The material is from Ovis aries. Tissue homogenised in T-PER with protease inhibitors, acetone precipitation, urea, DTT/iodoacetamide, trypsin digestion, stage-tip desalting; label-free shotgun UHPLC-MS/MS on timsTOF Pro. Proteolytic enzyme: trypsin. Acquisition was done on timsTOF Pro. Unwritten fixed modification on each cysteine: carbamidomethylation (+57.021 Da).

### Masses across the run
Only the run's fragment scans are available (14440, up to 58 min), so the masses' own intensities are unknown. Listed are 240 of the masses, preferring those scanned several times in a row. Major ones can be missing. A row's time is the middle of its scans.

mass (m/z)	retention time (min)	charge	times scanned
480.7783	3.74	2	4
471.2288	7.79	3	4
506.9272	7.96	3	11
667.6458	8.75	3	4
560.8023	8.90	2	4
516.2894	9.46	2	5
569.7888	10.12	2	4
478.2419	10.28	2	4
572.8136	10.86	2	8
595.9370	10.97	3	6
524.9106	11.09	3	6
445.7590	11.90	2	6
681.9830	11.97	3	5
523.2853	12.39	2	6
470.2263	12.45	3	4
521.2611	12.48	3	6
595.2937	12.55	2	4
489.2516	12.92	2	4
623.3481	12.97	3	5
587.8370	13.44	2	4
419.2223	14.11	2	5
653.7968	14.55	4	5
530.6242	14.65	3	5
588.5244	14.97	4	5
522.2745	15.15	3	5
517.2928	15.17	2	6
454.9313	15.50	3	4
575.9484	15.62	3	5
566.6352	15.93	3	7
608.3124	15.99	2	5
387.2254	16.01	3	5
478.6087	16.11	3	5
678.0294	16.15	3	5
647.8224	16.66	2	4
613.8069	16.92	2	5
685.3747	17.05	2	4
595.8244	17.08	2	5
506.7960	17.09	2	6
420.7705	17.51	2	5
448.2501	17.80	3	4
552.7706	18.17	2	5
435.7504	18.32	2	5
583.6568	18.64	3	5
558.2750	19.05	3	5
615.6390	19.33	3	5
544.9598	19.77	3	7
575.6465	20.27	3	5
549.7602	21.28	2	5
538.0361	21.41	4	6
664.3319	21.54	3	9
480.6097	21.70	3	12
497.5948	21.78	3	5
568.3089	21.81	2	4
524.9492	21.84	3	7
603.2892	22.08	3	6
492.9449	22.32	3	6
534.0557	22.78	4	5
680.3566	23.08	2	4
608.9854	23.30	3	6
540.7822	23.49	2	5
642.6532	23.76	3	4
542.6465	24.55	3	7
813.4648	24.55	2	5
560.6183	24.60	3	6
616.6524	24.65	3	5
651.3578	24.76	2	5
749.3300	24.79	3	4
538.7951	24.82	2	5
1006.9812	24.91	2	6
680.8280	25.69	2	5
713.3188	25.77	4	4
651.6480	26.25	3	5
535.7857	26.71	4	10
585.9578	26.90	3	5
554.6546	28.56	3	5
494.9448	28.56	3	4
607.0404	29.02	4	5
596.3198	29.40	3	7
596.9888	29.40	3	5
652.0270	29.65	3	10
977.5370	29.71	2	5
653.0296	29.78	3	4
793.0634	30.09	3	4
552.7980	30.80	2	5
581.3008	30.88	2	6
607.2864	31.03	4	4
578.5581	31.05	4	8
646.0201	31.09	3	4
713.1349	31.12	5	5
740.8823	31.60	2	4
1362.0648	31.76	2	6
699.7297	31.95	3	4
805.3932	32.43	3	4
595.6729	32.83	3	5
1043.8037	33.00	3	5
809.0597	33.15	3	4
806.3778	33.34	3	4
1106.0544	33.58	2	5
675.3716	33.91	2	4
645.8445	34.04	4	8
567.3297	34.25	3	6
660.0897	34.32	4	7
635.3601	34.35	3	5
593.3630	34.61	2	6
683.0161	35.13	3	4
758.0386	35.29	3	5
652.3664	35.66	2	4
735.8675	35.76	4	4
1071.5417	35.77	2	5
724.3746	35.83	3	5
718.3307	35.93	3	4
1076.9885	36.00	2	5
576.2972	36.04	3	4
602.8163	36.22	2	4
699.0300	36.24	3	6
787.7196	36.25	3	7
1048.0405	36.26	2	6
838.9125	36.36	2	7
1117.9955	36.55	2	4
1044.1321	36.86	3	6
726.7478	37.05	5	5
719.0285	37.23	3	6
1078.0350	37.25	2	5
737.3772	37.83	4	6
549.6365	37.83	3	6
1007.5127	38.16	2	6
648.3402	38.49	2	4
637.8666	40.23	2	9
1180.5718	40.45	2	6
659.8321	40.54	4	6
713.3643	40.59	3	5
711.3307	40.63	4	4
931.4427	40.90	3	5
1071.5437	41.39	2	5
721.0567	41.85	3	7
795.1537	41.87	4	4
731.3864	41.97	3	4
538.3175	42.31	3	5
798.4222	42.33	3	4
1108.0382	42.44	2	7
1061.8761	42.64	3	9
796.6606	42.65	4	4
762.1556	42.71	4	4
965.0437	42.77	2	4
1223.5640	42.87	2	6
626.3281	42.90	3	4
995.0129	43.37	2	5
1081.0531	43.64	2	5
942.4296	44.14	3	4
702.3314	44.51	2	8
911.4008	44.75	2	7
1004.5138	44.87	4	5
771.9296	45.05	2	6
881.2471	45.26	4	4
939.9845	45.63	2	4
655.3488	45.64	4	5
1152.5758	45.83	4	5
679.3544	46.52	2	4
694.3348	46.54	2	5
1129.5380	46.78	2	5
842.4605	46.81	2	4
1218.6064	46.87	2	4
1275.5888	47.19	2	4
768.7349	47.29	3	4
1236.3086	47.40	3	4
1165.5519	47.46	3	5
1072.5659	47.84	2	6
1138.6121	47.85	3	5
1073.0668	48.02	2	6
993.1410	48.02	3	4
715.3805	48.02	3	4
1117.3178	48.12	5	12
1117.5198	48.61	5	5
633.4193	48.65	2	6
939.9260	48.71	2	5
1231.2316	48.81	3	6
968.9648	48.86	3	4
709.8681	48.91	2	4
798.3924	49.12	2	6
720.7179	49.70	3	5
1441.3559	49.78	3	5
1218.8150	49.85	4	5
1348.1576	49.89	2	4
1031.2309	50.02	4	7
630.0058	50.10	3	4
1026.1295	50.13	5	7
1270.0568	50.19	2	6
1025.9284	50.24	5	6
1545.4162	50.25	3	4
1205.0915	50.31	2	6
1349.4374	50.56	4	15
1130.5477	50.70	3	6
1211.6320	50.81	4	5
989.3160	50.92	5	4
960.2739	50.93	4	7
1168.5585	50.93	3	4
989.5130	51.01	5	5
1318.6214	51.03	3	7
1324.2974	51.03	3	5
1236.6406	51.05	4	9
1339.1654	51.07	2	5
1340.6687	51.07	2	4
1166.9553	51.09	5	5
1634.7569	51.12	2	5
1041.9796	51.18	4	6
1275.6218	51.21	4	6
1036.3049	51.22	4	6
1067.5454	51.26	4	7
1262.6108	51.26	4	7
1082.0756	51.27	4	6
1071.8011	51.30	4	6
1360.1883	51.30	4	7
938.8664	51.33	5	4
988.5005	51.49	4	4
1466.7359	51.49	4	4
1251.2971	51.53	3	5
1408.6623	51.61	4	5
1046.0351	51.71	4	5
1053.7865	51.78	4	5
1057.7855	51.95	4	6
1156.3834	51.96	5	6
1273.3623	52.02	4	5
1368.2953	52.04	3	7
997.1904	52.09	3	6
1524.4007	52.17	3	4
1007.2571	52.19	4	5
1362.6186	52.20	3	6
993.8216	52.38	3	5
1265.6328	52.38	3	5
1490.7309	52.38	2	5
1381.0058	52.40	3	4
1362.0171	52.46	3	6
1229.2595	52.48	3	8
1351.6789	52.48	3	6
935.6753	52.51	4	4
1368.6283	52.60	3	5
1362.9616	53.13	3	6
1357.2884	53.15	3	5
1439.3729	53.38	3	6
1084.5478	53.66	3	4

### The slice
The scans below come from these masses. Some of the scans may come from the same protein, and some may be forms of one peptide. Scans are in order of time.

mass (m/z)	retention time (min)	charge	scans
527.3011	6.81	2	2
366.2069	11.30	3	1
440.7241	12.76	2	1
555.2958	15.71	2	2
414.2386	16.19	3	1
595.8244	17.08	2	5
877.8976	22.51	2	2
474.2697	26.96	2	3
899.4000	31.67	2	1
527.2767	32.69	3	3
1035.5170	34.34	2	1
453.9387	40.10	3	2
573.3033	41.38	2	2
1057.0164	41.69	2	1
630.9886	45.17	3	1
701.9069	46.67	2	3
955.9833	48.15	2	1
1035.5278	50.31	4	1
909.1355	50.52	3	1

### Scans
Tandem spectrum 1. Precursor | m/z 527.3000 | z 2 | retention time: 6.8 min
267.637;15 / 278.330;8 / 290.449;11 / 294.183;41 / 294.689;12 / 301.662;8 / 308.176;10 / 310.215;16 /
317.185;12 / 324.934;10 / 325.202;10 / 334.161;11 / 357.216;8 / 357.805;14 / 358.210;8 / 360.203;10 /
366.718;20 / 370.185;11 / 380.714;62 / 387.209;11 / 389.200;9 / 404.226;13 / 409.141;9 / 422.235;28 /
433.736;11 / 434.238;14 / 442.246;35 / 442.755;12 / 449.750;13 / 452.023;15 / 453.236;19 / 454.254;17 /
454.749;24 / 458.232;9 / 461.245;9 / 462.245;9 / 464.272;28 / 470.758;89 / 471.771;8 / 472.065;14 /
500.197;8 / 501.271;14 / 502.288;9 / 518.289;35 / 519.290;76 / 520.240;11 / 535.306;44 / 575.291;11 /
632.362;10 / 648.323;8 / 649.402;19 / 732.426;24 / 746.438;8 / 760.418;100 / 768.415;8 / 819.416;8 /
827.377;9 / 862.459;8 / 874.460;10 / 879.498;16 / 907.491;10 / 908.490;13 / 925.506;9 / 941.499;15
Assigned peaks:
294.183	y2
422.235	y3
519.290	y4
746.438	y6
442.246	y7 2+
470.758	y8 2+
308.176	b3
464.272	b4
535.306	b5
632.362	b6
760.418	b7
380.714	b7 2+
907.491	b8
454.254	b8 2+
404.226	y3-H2O
433.736	y7-NH3 2+
462.245	y8-NH3 2+
732.426	a7
879.498	a8
518.289	precursor-H2O 2+
Plausible peptides:
  IGHRAPQFK, probability 0.99

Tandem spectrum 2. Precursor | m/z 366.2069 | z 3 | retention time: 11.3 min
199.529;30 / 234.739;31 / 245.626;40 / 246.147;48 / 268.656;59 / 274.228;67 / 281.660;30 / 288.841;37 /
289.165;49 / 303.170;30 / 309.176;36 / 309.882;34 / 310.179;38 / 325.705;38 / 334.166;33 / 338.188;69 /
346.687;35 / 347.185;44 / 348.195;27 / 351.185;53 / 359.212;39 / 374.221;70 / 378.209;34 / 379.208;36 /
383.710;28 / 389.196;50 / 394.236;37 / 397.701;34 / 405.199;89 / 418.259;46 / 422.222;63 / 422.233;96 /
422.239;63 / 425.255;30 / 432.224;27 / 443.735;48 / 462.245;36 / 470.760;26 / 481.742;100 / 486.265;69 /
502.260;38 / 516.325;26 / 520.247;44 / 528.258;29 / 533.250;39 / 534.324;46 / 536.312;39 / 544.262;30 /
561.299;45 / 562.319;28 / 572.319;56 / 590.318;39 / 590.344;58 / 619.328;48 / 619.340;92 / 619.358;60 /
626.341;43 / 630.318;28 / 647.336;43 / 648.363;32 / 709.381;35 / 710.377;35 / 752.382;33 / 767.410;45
Assigned peaks: no ion series assigned
Plausible peptides: no confident match

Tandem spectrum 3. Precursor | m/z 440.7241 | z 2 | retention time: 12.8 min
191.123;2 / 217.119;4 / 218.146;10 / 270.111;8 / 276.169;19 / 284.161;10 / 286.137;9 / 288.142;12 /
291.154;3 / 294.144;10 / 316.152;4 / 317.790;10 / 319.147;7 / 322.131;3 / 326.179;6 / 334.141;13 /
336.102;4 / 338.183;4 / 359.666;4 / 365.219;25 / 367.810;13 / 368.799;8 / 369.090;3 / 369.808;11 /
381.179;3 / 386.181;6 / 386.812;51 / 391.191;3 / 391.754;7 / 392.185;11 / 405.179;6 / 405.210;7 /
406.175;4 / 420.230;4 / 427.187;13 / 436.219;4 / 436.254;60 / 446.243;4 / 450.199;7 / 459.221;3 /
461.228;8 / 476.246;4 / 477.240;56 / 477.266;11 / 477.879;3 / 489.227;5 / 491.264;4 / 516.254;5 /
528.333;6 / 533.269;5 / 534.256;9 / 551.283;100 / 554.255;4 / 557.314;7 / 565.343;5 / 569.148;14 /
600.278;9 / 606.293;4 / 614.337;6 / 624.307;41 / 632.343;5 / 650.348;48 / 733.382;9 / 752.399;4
Assigned peaks:
218.146	y2
365.219	y3
436.254	y4
551.283	y5
650.348	y6
533.269	y5-H2O
534.256	y5-NH3
632.343	y6-H2O
733.382	y7-H2O
427.187	b4-H2O
286.137	VDA internal
316.152	TVD internal
334.141	DAF internal
Plausible peptides:
  ETVDAFAK, probability 0.99

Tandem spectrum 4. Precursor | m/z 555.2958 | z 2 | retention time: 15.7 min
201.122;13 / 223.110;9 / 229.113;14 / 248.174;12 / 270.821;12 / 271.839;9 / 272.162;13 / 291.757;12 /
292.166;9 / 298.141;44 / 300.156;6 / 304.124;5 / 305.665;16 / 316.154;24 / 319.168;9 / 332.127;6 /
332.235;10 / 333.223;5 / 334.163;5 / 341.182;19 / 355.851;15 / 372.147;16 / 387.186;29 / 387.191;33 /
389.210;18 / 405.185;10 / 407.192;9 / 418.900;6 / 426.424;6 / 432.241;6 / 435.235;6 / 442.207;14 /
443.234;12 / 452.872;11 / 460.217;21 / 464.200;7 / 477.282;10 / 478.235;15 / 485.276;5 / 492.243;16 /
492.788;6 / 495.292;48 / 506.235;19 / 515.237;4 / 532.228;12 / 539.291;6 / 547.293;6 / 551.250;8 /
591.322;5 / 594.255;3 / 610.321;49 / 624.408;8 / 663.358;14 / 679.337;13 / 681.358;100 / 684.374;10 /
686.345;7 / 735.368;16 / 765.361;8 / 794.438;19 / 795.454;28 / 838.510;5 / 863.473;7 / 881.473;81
Assigned peaks:
332.235	y3
495.292	y4
610.321	y5
305.665	y5 2+
681.358	y6
341.182	y6 2+
794.438	y7
881.473	y8
316.154	b3
477.282	y4-H2O
663.358	y6-H2O
389.210	y7-NH3 2+
863.473	y8-H2O
432.241	y8-H2O 2+
298.141	b3-H2O
201.122	a2
272.162	SLA internal
292.166	YK internal
300.156	LAD internal
387.191	SLAD internal
407.192	DYK internal
Plausible peptides:
  DISLADYKGK, probability 0.99

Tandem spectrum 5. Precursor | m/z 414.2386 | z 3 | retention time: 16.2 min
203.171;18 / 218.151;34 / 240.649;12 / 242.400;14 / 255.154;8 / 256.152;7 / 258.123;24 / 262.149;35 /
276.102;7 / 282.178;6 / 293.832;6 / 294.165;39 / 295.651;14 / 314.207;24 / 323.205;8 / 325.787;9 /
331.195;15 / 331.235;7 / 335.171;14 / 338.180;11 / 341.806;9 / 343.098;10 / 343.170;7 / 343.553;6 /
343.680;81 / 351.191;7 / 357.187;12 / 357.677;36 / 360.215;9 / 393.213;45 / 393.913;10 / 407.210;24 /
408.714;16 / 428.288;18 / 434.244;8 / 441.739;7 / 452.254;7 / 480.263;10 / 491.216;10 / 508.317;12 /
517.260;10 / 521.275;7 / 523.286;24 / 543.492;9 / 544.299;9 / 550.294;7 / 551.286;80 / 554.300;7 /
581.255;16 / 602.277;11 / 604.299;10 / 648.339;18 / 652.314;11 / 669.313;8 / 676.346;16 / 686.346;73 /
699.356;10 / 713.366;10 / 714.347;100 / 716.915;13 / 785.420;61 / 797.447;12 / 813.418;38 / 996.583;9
Assigned peaks:
218.151	y2
331.235	y3
428.288	y4
294.165	b2
551.286	b4
714.347	b5
357.677	b5 2+
813.418	b6
407.210	b6 2+
314.207	y3-NH3
452.254	a3
523.286	a4
785.420	a6
Plausible peptides:
  HRWAYVPIAK, probability 0.99

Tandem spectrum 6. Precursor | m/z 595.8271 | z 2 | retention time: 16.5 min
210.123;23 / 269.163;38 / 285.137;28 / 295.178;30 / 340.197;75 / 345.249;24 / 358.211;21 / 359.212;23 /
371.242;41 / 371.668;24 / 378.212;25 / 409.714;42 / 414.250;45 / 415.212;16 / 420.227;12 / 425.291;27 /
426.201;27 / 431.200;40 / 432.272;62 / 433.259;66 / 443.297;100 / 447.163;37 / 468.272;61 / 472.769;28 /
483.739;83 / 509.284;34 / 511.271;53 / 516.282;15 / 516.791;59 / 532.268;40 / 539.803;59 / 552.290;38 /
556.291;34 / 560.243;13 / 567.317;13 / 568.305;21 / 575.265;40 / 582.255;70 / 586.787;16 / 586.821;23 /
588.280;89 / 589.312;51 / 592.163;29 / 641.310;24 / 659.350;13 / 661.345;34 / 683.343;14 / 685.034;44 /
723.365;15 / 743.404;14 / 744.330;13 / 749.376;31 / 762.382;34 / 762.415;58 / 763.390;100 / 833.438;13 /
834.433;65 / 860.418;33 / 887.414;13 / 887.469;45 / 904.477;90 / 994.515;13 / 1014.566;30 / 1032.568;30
Assigned peaks:
345.249	y3
589.312	y5
833.438	y7
904.477	y8
1032.568	y9
516.791	y9 2+
567.317	y10 2+
358.211	b4
887.469	y8-NH3
1014.566	y9-H2O
269.163	b3-H2O
340.197	b4-H2O
586.821	precursor-H2O 2+
Plausible peptides:
  GTKALMDEVVK, probability 0.99

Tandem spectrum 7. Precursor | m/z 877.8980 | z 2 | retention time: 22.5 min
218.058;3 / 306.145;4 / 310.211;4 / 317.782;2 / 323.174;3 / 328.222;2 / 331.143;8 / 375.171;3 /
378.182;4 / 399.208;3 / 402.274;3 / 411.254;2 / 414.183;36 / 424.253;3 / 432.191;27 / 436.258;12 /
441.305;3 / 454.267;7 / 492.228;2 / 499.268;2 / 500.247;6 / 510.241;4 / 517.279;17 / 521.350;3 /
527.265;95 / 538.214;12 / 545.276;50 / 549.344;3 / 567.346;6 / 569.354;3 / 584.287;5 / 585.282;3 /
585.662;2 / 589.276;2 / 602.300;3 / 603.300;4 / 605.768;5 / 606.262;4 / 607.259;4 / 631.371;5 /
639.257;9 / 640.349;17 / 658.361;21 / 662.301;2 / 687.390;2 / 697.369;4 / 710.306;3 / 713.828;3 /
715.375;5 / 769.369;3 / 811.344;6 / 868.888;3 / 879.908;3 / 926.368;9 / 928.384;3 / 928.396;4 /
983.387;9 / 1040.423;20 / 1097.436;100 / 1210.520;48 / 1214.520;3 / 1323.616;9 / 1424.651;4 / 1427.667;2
Assigned peaks:
378.182	y3
538.214	y4
639.257	y5
710.306	y6
811.344	y7
926.368	y8
983.387	y9
1040.423	y10
1097.436	y11
1210.520	y12
605.768	y12 2+
1323.616	y13
662.301	y13 2+
1424.651	y14
769.369	y15 2+
218.058	b2
331.143	b3
432.191	b4
545.276	b5
658.361	b6
715.375	b7
414.183	b4-H2O
527.265	b5-H2O
640.349	b6-H2O
697.369	b7-H2O
517.279	a5
687.390	a7
868.888	precursor-H2O 2+
310.211	ITI-H2O internal
328.222	ITI internal
375.171	CIT internal
441.305	ITII internal
Plausible peptides:
  GCITIIGGGDTATCCAK, probability 0.99

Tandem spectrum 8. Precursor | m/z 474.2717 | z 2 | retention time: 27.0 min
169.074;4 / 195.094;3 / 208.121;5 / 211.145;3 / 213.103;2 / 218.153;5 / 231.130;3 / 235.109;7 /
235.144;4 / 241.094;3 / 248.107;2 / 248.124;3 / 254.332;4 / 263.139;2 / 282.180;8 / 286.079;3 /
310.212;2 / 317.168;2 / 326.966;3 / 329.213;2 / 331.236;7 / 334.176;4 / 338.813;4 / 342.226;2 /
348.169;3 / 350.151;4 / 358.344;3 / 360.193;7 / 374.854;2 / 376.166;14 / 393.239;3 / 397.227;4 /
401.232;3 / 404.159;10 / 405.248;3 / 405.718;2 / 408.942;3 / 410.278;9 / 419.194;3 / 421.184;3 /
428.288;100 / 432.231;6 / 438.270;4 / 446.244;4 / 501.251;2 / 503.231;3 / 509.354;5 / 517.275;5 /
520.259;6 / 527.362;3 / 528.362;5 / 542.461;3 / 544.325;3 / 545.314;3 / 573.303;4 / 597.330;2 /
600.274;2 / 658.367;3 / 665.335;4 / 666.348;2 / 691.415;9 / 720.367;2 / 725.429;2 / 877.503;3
Against scan 5, the neutral mass is about 293.17 Da lighter. Shared peaks include scan 5's y2, y3 and y4. Moved by the same mass: that scan's b5 to 421.184 (b3 here), b6 to 520.259 (b4 here).
Assigned peaks:
218.153	y2
331.236	y3
428.288	y4
527.362	y5
421.184	b3
520.259	b4
410.278	y4-H2O
310.212	VPI internal
334.176	AYV internal
360.193	YVP internal
Plausible peptides:
  WAYVPIAK, probability 0.98

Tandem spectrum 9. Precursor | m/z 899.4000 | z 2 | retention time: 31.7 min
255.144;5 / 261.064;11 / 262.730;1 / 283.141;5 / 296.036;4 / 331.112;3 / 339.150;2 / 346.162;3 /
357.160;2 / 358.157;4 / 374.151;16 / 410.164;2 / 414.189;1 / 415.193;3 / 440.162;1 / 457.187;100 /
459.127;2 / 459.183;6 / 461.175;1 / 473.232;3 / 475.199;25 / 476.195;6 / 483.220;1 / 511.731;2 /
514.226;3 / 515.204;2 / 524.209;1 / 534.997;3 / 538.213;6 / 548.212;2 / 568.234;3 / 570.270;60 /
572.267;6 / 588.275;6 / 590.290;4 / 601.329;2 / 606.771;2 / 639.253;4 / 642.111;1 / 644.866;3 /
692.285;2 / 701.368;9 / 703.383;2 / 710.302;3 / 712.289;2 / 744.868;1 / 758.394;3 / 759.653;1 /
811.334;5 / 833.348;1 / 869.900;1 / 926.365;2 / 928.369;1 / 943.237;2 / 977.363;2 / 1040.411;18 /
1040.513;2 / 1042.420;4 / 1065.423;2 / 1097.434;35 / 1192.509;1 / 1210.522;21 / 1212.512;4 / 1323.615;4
Relative to scan 7, this peptide measures about 43.00 Da heavier. Shared peaks include that scan's y5, y6, y7, y8, y10, y11, y12 and y13. Shifted by that mass: scan 7's b2 to 261.064, b3 to 374.151, b4 to 475.199, b5 to 588.275, b6 to 701.368.
Assigned peaks:
538.213	y4
639.253	y5
710.302	y6
811.334	y7
926.365	y8
1040.411	y10
1097.434	y11
1210.522	y12
1323.615	y13
261.064	b2
374.151	b3
475.199	b4
588.275	b5
701.368	b6
758.394	b7
692.285	y6-H2O
1192.509	y12-H2O
457.187	b4-H2O
570.270	b5-H2O
Plausible peptides:
  [Carbamyl]-GCITIIGGGDTATCCAK, probability 0.90

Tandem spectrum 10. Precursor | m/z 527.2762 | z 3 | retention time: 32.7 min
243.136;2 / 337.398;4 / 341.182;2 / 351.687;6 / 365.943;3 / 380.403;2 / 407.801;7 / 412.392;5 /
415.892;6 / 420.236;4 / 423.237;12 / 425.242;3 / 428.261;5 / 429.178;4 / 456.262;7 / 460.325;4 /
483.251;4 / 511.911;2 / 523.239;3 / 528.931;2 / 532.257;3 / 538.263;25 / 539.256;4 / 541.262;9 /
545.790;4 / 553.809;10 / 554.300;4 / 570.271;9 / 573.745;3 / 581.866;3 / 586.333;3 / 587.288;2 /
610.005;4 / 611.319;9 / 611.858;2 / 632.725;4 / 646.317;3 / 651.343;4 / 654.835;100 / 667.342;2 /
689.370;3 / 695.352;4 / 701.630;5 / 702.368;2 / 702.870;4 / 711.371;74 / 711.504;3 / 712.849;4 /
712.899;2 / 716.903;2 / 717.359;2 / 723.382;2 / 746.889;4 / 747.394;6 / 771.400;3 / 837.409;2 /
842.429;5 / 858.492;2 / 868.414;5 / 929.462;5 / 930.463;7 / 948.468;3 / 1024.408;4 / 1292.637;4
Assigned peaks:
423.237	y3
538.263	y4
651.343	y5
837.409	y7
553.809	y9 2+
611.319	y10 2+
654.835	y11 2+
711.371	y12 2+
746.889	y13 2+
929.462	b9
646.317	y11-NH3 2+
702.368	y12-H2O 2+
702.870	y12-NH3 2+
341.182	b4-H2O
747.394	y13 2+ isotope
Plausible peptides:
  SALSDRLDAIDFTR, probability 0.99

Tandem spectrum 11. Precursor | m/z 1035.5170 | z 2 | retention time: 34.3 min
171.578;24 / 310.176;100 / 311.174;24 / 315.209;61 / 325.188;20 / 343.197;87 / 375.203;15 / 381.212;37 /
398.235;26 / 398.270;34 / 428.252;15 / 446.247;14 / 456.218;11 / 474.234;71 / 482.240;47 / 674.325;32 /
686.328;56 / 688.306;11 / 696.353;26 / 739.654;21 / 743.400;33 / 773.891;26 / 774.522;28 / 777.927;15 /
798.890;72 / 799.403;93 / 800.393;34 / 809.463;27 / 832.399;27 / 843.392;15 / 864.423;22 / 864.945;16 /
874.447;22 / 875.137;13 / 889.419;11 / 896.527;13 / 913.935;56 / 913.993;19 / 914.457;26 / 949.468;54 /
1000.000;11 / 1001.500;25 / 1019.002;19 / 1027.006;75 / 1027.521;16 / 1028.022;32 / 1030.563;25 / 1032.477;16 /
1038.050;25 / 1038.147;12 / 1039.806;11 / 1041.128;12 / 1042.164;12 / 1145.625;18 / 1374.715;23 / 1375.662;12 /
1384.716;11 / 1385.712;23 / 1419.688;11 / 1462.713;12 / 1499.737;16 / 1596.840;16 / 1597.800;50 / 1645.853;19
Assigned peaks:
310.176	y2
696.353	y6
1384.716	y12
1499.737	y13
798.890	y14 2+
864.423	y15 2+
913.935	y16 2+
949.468	y17 2+
1000.000	y18 2+
343.197	b4
474.234	b5
686.328	b7
1645.853	b16
325.188	b4-H2O
1027.006	precursor-NH3 2+
Plausible peptides:
  ATAVMPDGQFKDISLADYK, probability 0.99

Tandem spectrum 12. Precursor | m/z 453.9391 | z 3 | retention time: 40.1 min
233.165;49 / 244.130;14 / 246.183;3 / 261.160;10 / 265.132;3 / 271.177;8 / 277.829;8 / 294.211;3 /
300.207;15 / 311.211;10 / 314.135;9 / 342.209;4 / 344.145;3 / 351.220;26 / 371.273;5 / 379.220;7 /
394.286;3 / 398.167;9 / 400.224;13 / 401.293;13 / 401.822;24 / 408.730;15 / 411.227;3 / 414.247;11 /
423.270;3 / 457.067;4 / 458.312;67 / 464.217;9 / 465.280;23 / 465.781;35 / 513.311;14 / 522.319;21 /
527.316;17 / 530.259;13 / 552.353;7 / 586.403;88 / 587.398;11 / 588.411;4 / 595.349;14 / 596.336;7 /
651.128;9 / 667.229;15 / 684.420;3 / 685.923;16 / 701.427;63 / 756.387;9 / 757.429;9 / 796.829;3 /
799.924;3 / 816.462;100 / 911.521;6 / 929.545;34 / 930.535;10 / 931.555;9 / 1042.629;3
Assigned peaks:
401.293	y3
458.312	y4
586.403	y5
701.427	y6
351.220	y6 2+
816.462	y7
408.730	y7 2+
929.545	y8
465.280	y8 2+
1042.629	y9
595.349	y10 2+
271.177	y2-NH3
342.209	y6-H2O 2+
400.224	y7-NH3 2+
911.521	y8-H2O
513.311	y9-NH3 2+
756.387	b7-H2O
233.165	LF-CO internal
244.130	DK internal
261.160	LF internal
344.145	IDD internal
Plausible peptides:
  GLFIIDDKGILR, probability 0.99

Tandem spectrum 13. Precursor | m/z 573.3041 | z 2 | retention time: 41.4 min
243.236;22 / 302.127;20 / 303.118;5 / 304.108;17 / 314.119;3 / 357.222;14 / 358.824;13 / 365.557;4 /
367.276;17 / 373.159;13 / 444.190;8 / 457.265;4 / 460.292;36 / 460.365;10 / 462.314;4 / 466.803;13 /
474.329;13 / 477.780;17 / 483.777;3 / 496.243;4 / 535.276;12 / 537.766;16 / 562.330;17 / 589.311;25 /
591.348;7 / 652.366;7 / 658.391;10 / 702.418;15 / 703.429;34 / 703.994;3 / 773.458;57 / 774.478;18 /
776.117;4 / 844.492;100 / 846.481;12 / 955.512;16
Assigned peaks:
460.292	y4
702.418	y6
773.458	y7
844.492	y8
373.159	b3
444.190	b4
955.512	y9-NH3
477.780	y9-H2O 2+
Plausible peptides:
  [Acetyl]-MQAALEITAR, probability 0.90

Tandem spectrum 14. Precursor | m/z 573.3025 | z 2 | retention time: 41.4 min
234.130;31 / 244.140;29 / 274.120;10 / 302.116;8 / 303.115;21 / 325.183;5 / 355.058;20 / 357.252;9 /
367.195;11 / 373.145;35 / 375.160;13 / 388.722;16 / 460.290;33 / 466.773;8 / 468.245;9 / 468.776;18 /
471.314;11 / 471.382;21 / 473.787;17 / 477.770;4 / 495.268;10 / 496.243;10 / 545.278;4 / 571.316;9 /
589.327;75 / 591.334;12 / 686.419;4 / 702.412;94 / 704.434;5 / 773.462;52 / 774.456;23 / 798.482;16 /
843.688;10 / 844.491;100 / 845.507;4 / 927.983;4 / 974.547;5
The same precursor as scan 13 and at about the same time. Shared peaks include scan 13's y4, y6, y7 and y8.
Assigned peaks:
460.290	y4
589.327	y5
702.412	y6
773.462	y7
844.491	y8
302.116	b2
571.316	y5-H2O
477.770	y9-H2O 2+
274.120	a2
Plausible peptides:
  [Acetyl]-MQAALEITAR, probability 0.99

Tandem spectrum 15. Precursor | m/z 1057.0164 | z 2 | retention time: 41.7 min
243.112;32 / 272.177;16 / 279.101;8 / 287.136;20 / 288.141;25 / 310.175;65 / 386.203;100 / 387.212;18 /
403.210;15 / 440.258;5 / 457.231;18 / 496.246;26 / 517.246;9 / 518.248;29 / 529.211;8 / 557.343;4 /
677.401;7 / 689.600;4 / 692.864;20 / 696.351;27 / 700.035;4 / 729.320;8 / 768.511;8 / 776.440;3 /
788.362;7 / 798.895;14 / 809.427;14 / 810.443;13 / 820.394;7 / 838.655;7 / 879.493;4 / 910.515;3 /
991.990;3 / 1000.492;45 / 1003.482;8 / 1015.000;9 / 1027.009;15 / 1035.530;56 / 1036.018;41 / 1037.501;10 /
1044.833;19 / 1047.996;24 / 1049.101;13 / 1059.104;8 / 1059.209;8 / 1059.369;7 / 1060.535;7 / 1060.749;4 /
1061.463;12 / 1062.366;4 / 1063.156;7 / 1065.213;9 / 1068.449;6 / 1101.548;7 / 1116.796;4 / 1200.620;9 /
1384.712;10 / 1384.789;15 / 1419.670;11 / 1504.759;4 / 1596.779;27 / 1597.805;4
Relative to scan 11, the neutral mass is about 43.00 Da heavier. Shared peaks include scan 11's y2, y6, y12 and y14 2+. Shifted by that mass: that scan's b4 to 386.203, b7 to 729.320.
Assigned peaks:
310.175	y2
496.246	y4
696.351	y6
809.427	y7
1384.712	y12
692.864	y12 2+
1596.779	y14
798.895	y14 2+
287.136	b3
386.203	b4
517.246	b5
729.320	b7
1061.463	b10
1035.530	y9-NH3
1047.996	precursor-H2O 2+
Plausible peptides:
  [Carbamyl]-ATAVMPDGQFKDISLADYK, probability 0.85
  anything else, probability 0.15

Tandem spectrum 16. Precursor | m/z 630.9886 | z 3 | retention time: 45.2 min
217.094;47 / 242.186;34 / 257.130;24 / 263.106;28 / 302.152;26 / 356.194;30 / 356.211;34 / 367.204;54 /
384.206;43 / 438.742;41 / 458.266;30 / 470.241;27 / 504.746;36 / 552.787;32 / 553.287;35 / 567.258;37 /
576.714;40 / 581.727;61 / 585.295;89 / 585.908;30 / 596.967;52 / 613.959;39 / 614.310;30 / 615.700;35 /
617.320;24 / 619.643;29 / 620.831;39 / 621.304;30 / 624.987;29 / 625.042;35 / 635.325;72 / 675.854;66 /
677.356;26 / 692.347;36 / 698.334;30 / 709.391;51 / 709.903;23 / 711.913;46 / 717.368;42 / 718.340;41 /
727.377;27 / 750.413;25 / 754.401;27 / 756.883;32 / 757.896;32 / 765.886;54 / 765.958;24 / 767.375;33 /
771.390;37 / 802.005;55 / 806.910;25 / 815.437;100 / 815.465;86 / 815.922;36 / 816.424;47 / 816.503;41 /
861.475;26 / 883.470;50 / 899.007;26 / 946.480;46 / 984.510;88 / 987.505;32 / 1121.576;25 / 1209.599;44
Assigned peaks:
585.295	y4
883.470	y7
984.510	y8
765.886	y12 2+
815.437	y13 2+
504.746	b8 2+
1121.576	b9
675.854	y11-NH3 2+
756.883	y12-H2O 2+
806.910	y13-NH3 2+
552.787	b9-NH3 2+
624.987	precursor-H2O 3+
567.258	QYFQ internal
553.287	b9-NH3 2+ isotope
Plausible peptides:
  NFVYVFHTLGQYFQK, probability 0.90

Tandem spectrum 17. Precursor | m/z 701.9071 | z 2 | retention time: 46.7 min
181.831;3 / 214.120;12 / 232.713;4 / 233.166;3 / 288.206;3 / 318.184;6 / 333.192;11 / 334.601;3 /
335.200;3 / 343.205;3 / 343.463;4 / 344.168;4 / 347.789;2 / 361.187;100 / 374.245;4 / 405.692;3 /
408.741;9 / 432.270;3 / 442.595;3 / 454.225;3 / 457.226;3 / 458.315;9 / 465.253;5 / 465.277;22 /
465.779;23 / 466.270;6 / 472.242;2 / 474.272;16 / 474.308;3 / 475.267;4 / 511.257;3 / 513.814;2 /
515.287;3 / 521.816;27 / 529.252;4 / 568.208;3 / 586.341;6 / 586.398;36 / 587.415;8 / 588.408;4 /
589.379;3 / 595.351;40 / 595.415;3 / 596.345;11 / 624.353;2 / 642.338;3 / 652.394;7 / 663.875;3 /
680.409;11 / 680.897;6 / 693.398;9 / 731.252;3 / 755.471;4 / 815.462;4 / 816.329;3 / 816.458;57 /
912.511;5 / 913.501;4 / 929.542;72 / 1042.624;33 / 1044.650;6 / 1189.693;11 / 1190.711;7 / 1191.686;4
Against scan 12, the neutral mass is about 43.00 Da heavier. The peaks in common include scan 12's y5, y7, y8, y8 2+, y9 and y10 2+.
Assigned peaks:
288.206	y2
586.398	y5
816.458	y7
929.542	y8
465.277	y8 2+
1042.624	y9
521.816	y9 2+
1189.693	y10
595.351	y10 2+
214.120	b2
361.187	b3
474.272	b4
912.511	y8-NH3
586.341	y10-H2O 2+
333.192	a3
693.398	precursor-NH3 2+
374.245	LFI internal
472.242	IDDK internal
465.779	y8 2+ isotope
Plausible peptides:
  [Carbamyl]-GLFIIDDKGILR, probability 0.85
  anything else, probability 0.15

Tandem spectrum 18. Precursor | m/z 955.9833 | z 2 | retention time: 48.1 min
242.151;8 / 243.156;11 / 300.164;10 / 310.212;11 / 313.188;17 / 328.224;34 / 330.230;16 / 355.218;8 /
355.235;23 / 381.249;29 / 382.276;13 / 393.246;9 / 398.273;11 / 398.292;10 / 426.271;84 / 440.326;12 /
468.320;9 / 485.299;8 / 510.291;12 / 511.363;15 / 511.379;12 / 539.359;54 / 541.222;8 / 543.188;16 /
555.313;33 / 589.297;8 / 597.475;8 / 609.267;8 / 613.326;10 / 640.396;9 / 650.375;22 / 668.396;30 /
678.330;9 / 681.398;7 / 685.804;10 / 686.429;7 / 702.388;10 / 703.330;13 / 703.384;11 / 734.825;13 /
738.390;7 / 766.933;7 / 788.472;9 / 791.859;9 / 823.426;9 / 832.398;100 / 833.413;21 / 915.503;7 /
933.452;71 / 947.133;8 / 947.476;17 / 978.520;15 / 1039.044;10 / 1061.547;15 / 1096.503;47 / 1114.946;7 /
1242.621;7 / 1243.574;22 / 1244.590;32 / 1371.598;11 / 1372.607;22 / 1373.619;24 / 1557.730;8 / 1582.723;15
Assigned peaks:
832.398	y7
933.452	y8
1096.503	y9
1243.574	y10
1372.607	y11
242.151	b3
355.235	b4
426.271	b5
539.359	b6
668.396	b7
978.520	b9
650.375	b7-H2O
1061.547	b10-H2O
398.273	a5
511.363	a6
947.476	precursor-NH3 2+
1373.619	y11 isotope
Plausible peptides:
  AGLLALEFYTPEASSWR, probability 0.99

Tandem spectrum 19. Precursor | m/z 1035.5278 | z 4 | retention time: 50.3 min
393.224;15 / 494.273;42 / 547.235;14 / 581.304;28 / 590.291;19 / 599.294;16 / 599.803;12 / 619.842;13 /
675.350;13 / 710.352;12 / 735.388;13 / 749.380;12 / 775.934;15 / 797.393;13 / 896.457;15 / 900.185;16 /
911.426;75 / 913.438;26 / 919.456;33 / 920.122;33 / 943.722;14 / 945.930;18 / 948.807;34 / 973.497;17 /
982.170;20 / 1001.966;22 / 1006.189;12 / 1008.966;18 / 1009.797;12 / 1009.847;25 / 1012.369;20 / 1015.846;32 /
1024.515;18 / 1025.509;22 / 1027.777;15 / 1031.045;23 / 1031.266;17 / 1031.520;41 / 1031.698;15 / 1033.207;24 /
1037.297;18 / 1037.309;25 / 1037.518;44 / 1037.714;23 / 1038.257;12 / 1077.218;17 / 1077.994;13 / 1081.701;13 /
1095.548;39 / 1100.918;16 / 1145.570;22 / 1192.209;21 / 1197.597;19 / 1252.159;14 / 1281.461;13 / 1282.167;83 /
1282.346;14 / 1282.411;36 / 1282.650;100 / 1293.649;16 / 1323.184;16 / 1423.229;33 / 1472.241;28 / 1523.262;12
Assigned peaks:
393.224	y3
494.273	y4
581.304	y5
710.352	y6
797.393	y7
911.426	y8
1024.515	y9
1095.548	y10
675.350	b13 2+
948.807	b27 3+
1472.241	b28 2+
590.291	y11-NH3 2+
896.457	b17-NH3 2+
1031.266	precursor-NH3 4+
1025.509	y9 isotope
1031.520	precursor-NH3 4+ isotope
Plausible peptides:
  AALPSHVVTMLDNFPTNLHPMSQLSAAVTALNSESTFAR, probability 0.90

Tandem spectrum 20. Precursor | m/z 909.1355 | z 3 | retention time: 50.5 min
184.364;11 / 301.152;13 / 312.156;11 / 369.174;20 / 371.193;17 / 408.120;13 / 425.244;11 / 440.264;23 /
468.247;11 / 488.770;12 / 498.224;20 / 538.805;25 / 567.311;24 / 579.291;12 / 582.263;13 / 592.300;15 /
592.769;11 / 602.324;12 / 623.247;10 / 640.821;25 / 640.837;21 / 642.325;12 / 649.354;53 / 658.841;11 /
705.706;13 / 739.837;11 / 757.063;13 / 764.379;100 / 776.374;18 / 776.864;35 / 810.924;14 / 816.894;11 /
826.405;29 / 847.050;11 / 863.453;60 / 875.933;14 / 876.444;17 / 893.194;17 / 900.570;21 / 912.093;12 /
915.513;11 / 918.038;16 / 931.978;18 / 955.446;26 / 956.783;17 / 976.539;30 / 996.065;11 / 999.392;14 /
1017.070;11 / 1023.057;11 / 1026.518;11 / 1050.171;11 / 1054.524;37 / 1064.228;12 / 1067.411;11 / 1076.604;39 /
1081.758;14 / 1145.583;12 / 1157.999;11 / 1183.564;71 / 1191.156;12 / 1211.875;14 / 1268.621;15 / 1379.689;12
Assigned peaks:
649.354	y5
764.379	y6
863.453	y7
976.539	y8
488.770	y8 2+
955.446	b8
1054.524	b9
1183.564	b10
640.821	b11 2+
1379.689	b12
776.374	b14 2+
931.978	b17 2+
816.894	b15-H2O 2+
312.156	PVD internal
371.193	VDGV internal
468.247	PVDGV internal
567.311	PVDGVV internal
Plausible peptides:
  DFVDHIDLVEPVDGVVLVDPEYLK, probability 0.90

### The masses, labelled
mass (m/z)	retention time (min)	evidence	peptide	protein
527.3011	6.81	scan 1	IGHRAPQFK	Peroxiredoxin-1 (A0A836AHS9)
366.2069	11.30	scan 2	unlabelled	-
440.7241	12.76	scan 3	ETVDAFAK	REEP5
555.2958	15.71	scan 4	DISLADYKGK	Peroxiredoxin-1 (A0A836AHS9)
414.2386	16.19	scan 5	HRWAYVPIAK	Mitochondrial assembly of ribosomal large subunit protein 1 (A0A836D3J3)
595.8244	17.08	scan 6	GTKALMDEVVK	PGK1
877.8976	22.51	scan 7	GCITIIGGGDTATCCAK	PGK1
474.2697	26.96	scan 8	WAYVPIAK	Mitochondrial assembly of ribosomal large subunit protein 1 (A0A836D3J3)
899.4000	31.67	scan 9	[Carbamyl]-GCITIIGGGDTATCCAK	PGK1
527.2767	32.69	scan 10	SALSDRLDAIDFTR	Transferrin receptor protein 1 (A0A836D7H4)
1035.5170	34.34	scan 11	ATAVMPDGQFKDISLADYK	Peroxiredoxin-1 (A0A836AHS9)
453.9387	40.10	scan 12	GLFIIDDKGILR	Peroxiredoxin-1 (A0A836AHS9)
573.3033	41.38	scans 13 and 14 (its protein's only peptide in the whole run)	[Acetyl]-MQAALEITAR	CHCHD5 (rests on one peptide)
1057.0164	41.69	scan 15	[Carbamyl]-ATAVMPDGQFKDISLADYK	Peroxiredoxin-1 (A0A836AHS9)
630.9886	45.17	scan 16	NFVYVFHTLGQYFQK	Mitochondrial assembly of ribosomal large subunit protein 1 (A0A836D3J3)
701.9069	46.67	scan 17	[Carbamyl]-GLFIIDDKGILR	Peroxiredoxin-1 (A0A836AHS9)
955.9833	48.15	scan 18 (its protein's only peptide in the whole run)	AGLLALEFYTPEASSWR	DPP3 (rests on one peptide)
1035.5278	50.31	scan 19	AALPSHVVTMLDNFPTNLHPMSQLSAAVTALNSESTFAR	Citrate synthase (A0AC11AV61)
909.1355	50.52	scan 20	DFVDHIDLVEPVDGVVLVDPEYLK	ARRB1

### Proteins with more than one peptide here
- Scans 1, 4, 11, 12, 15 and 17: 4 peptides of Peroxiredoxin-1 (JEQ12_000269, A0A836AHS9). These scans cover residues 16-45 and 137-148 of its 207 residues.
- Scans 5, 8 and 16: 3 peptides of Mitochondrial assembly of ribosomal large subunit protein 1 (JEQ12_015409, A0A836D3J3). These scans cover residues 169-183 and 213-222 of its 767 residues.
- Scans 6, 7 and 9: 2 peptides of Phosphoglycerate kinase (PGK1, B7TJ13). These scans cover residues 351-361 and 366-382 of its 417 residues.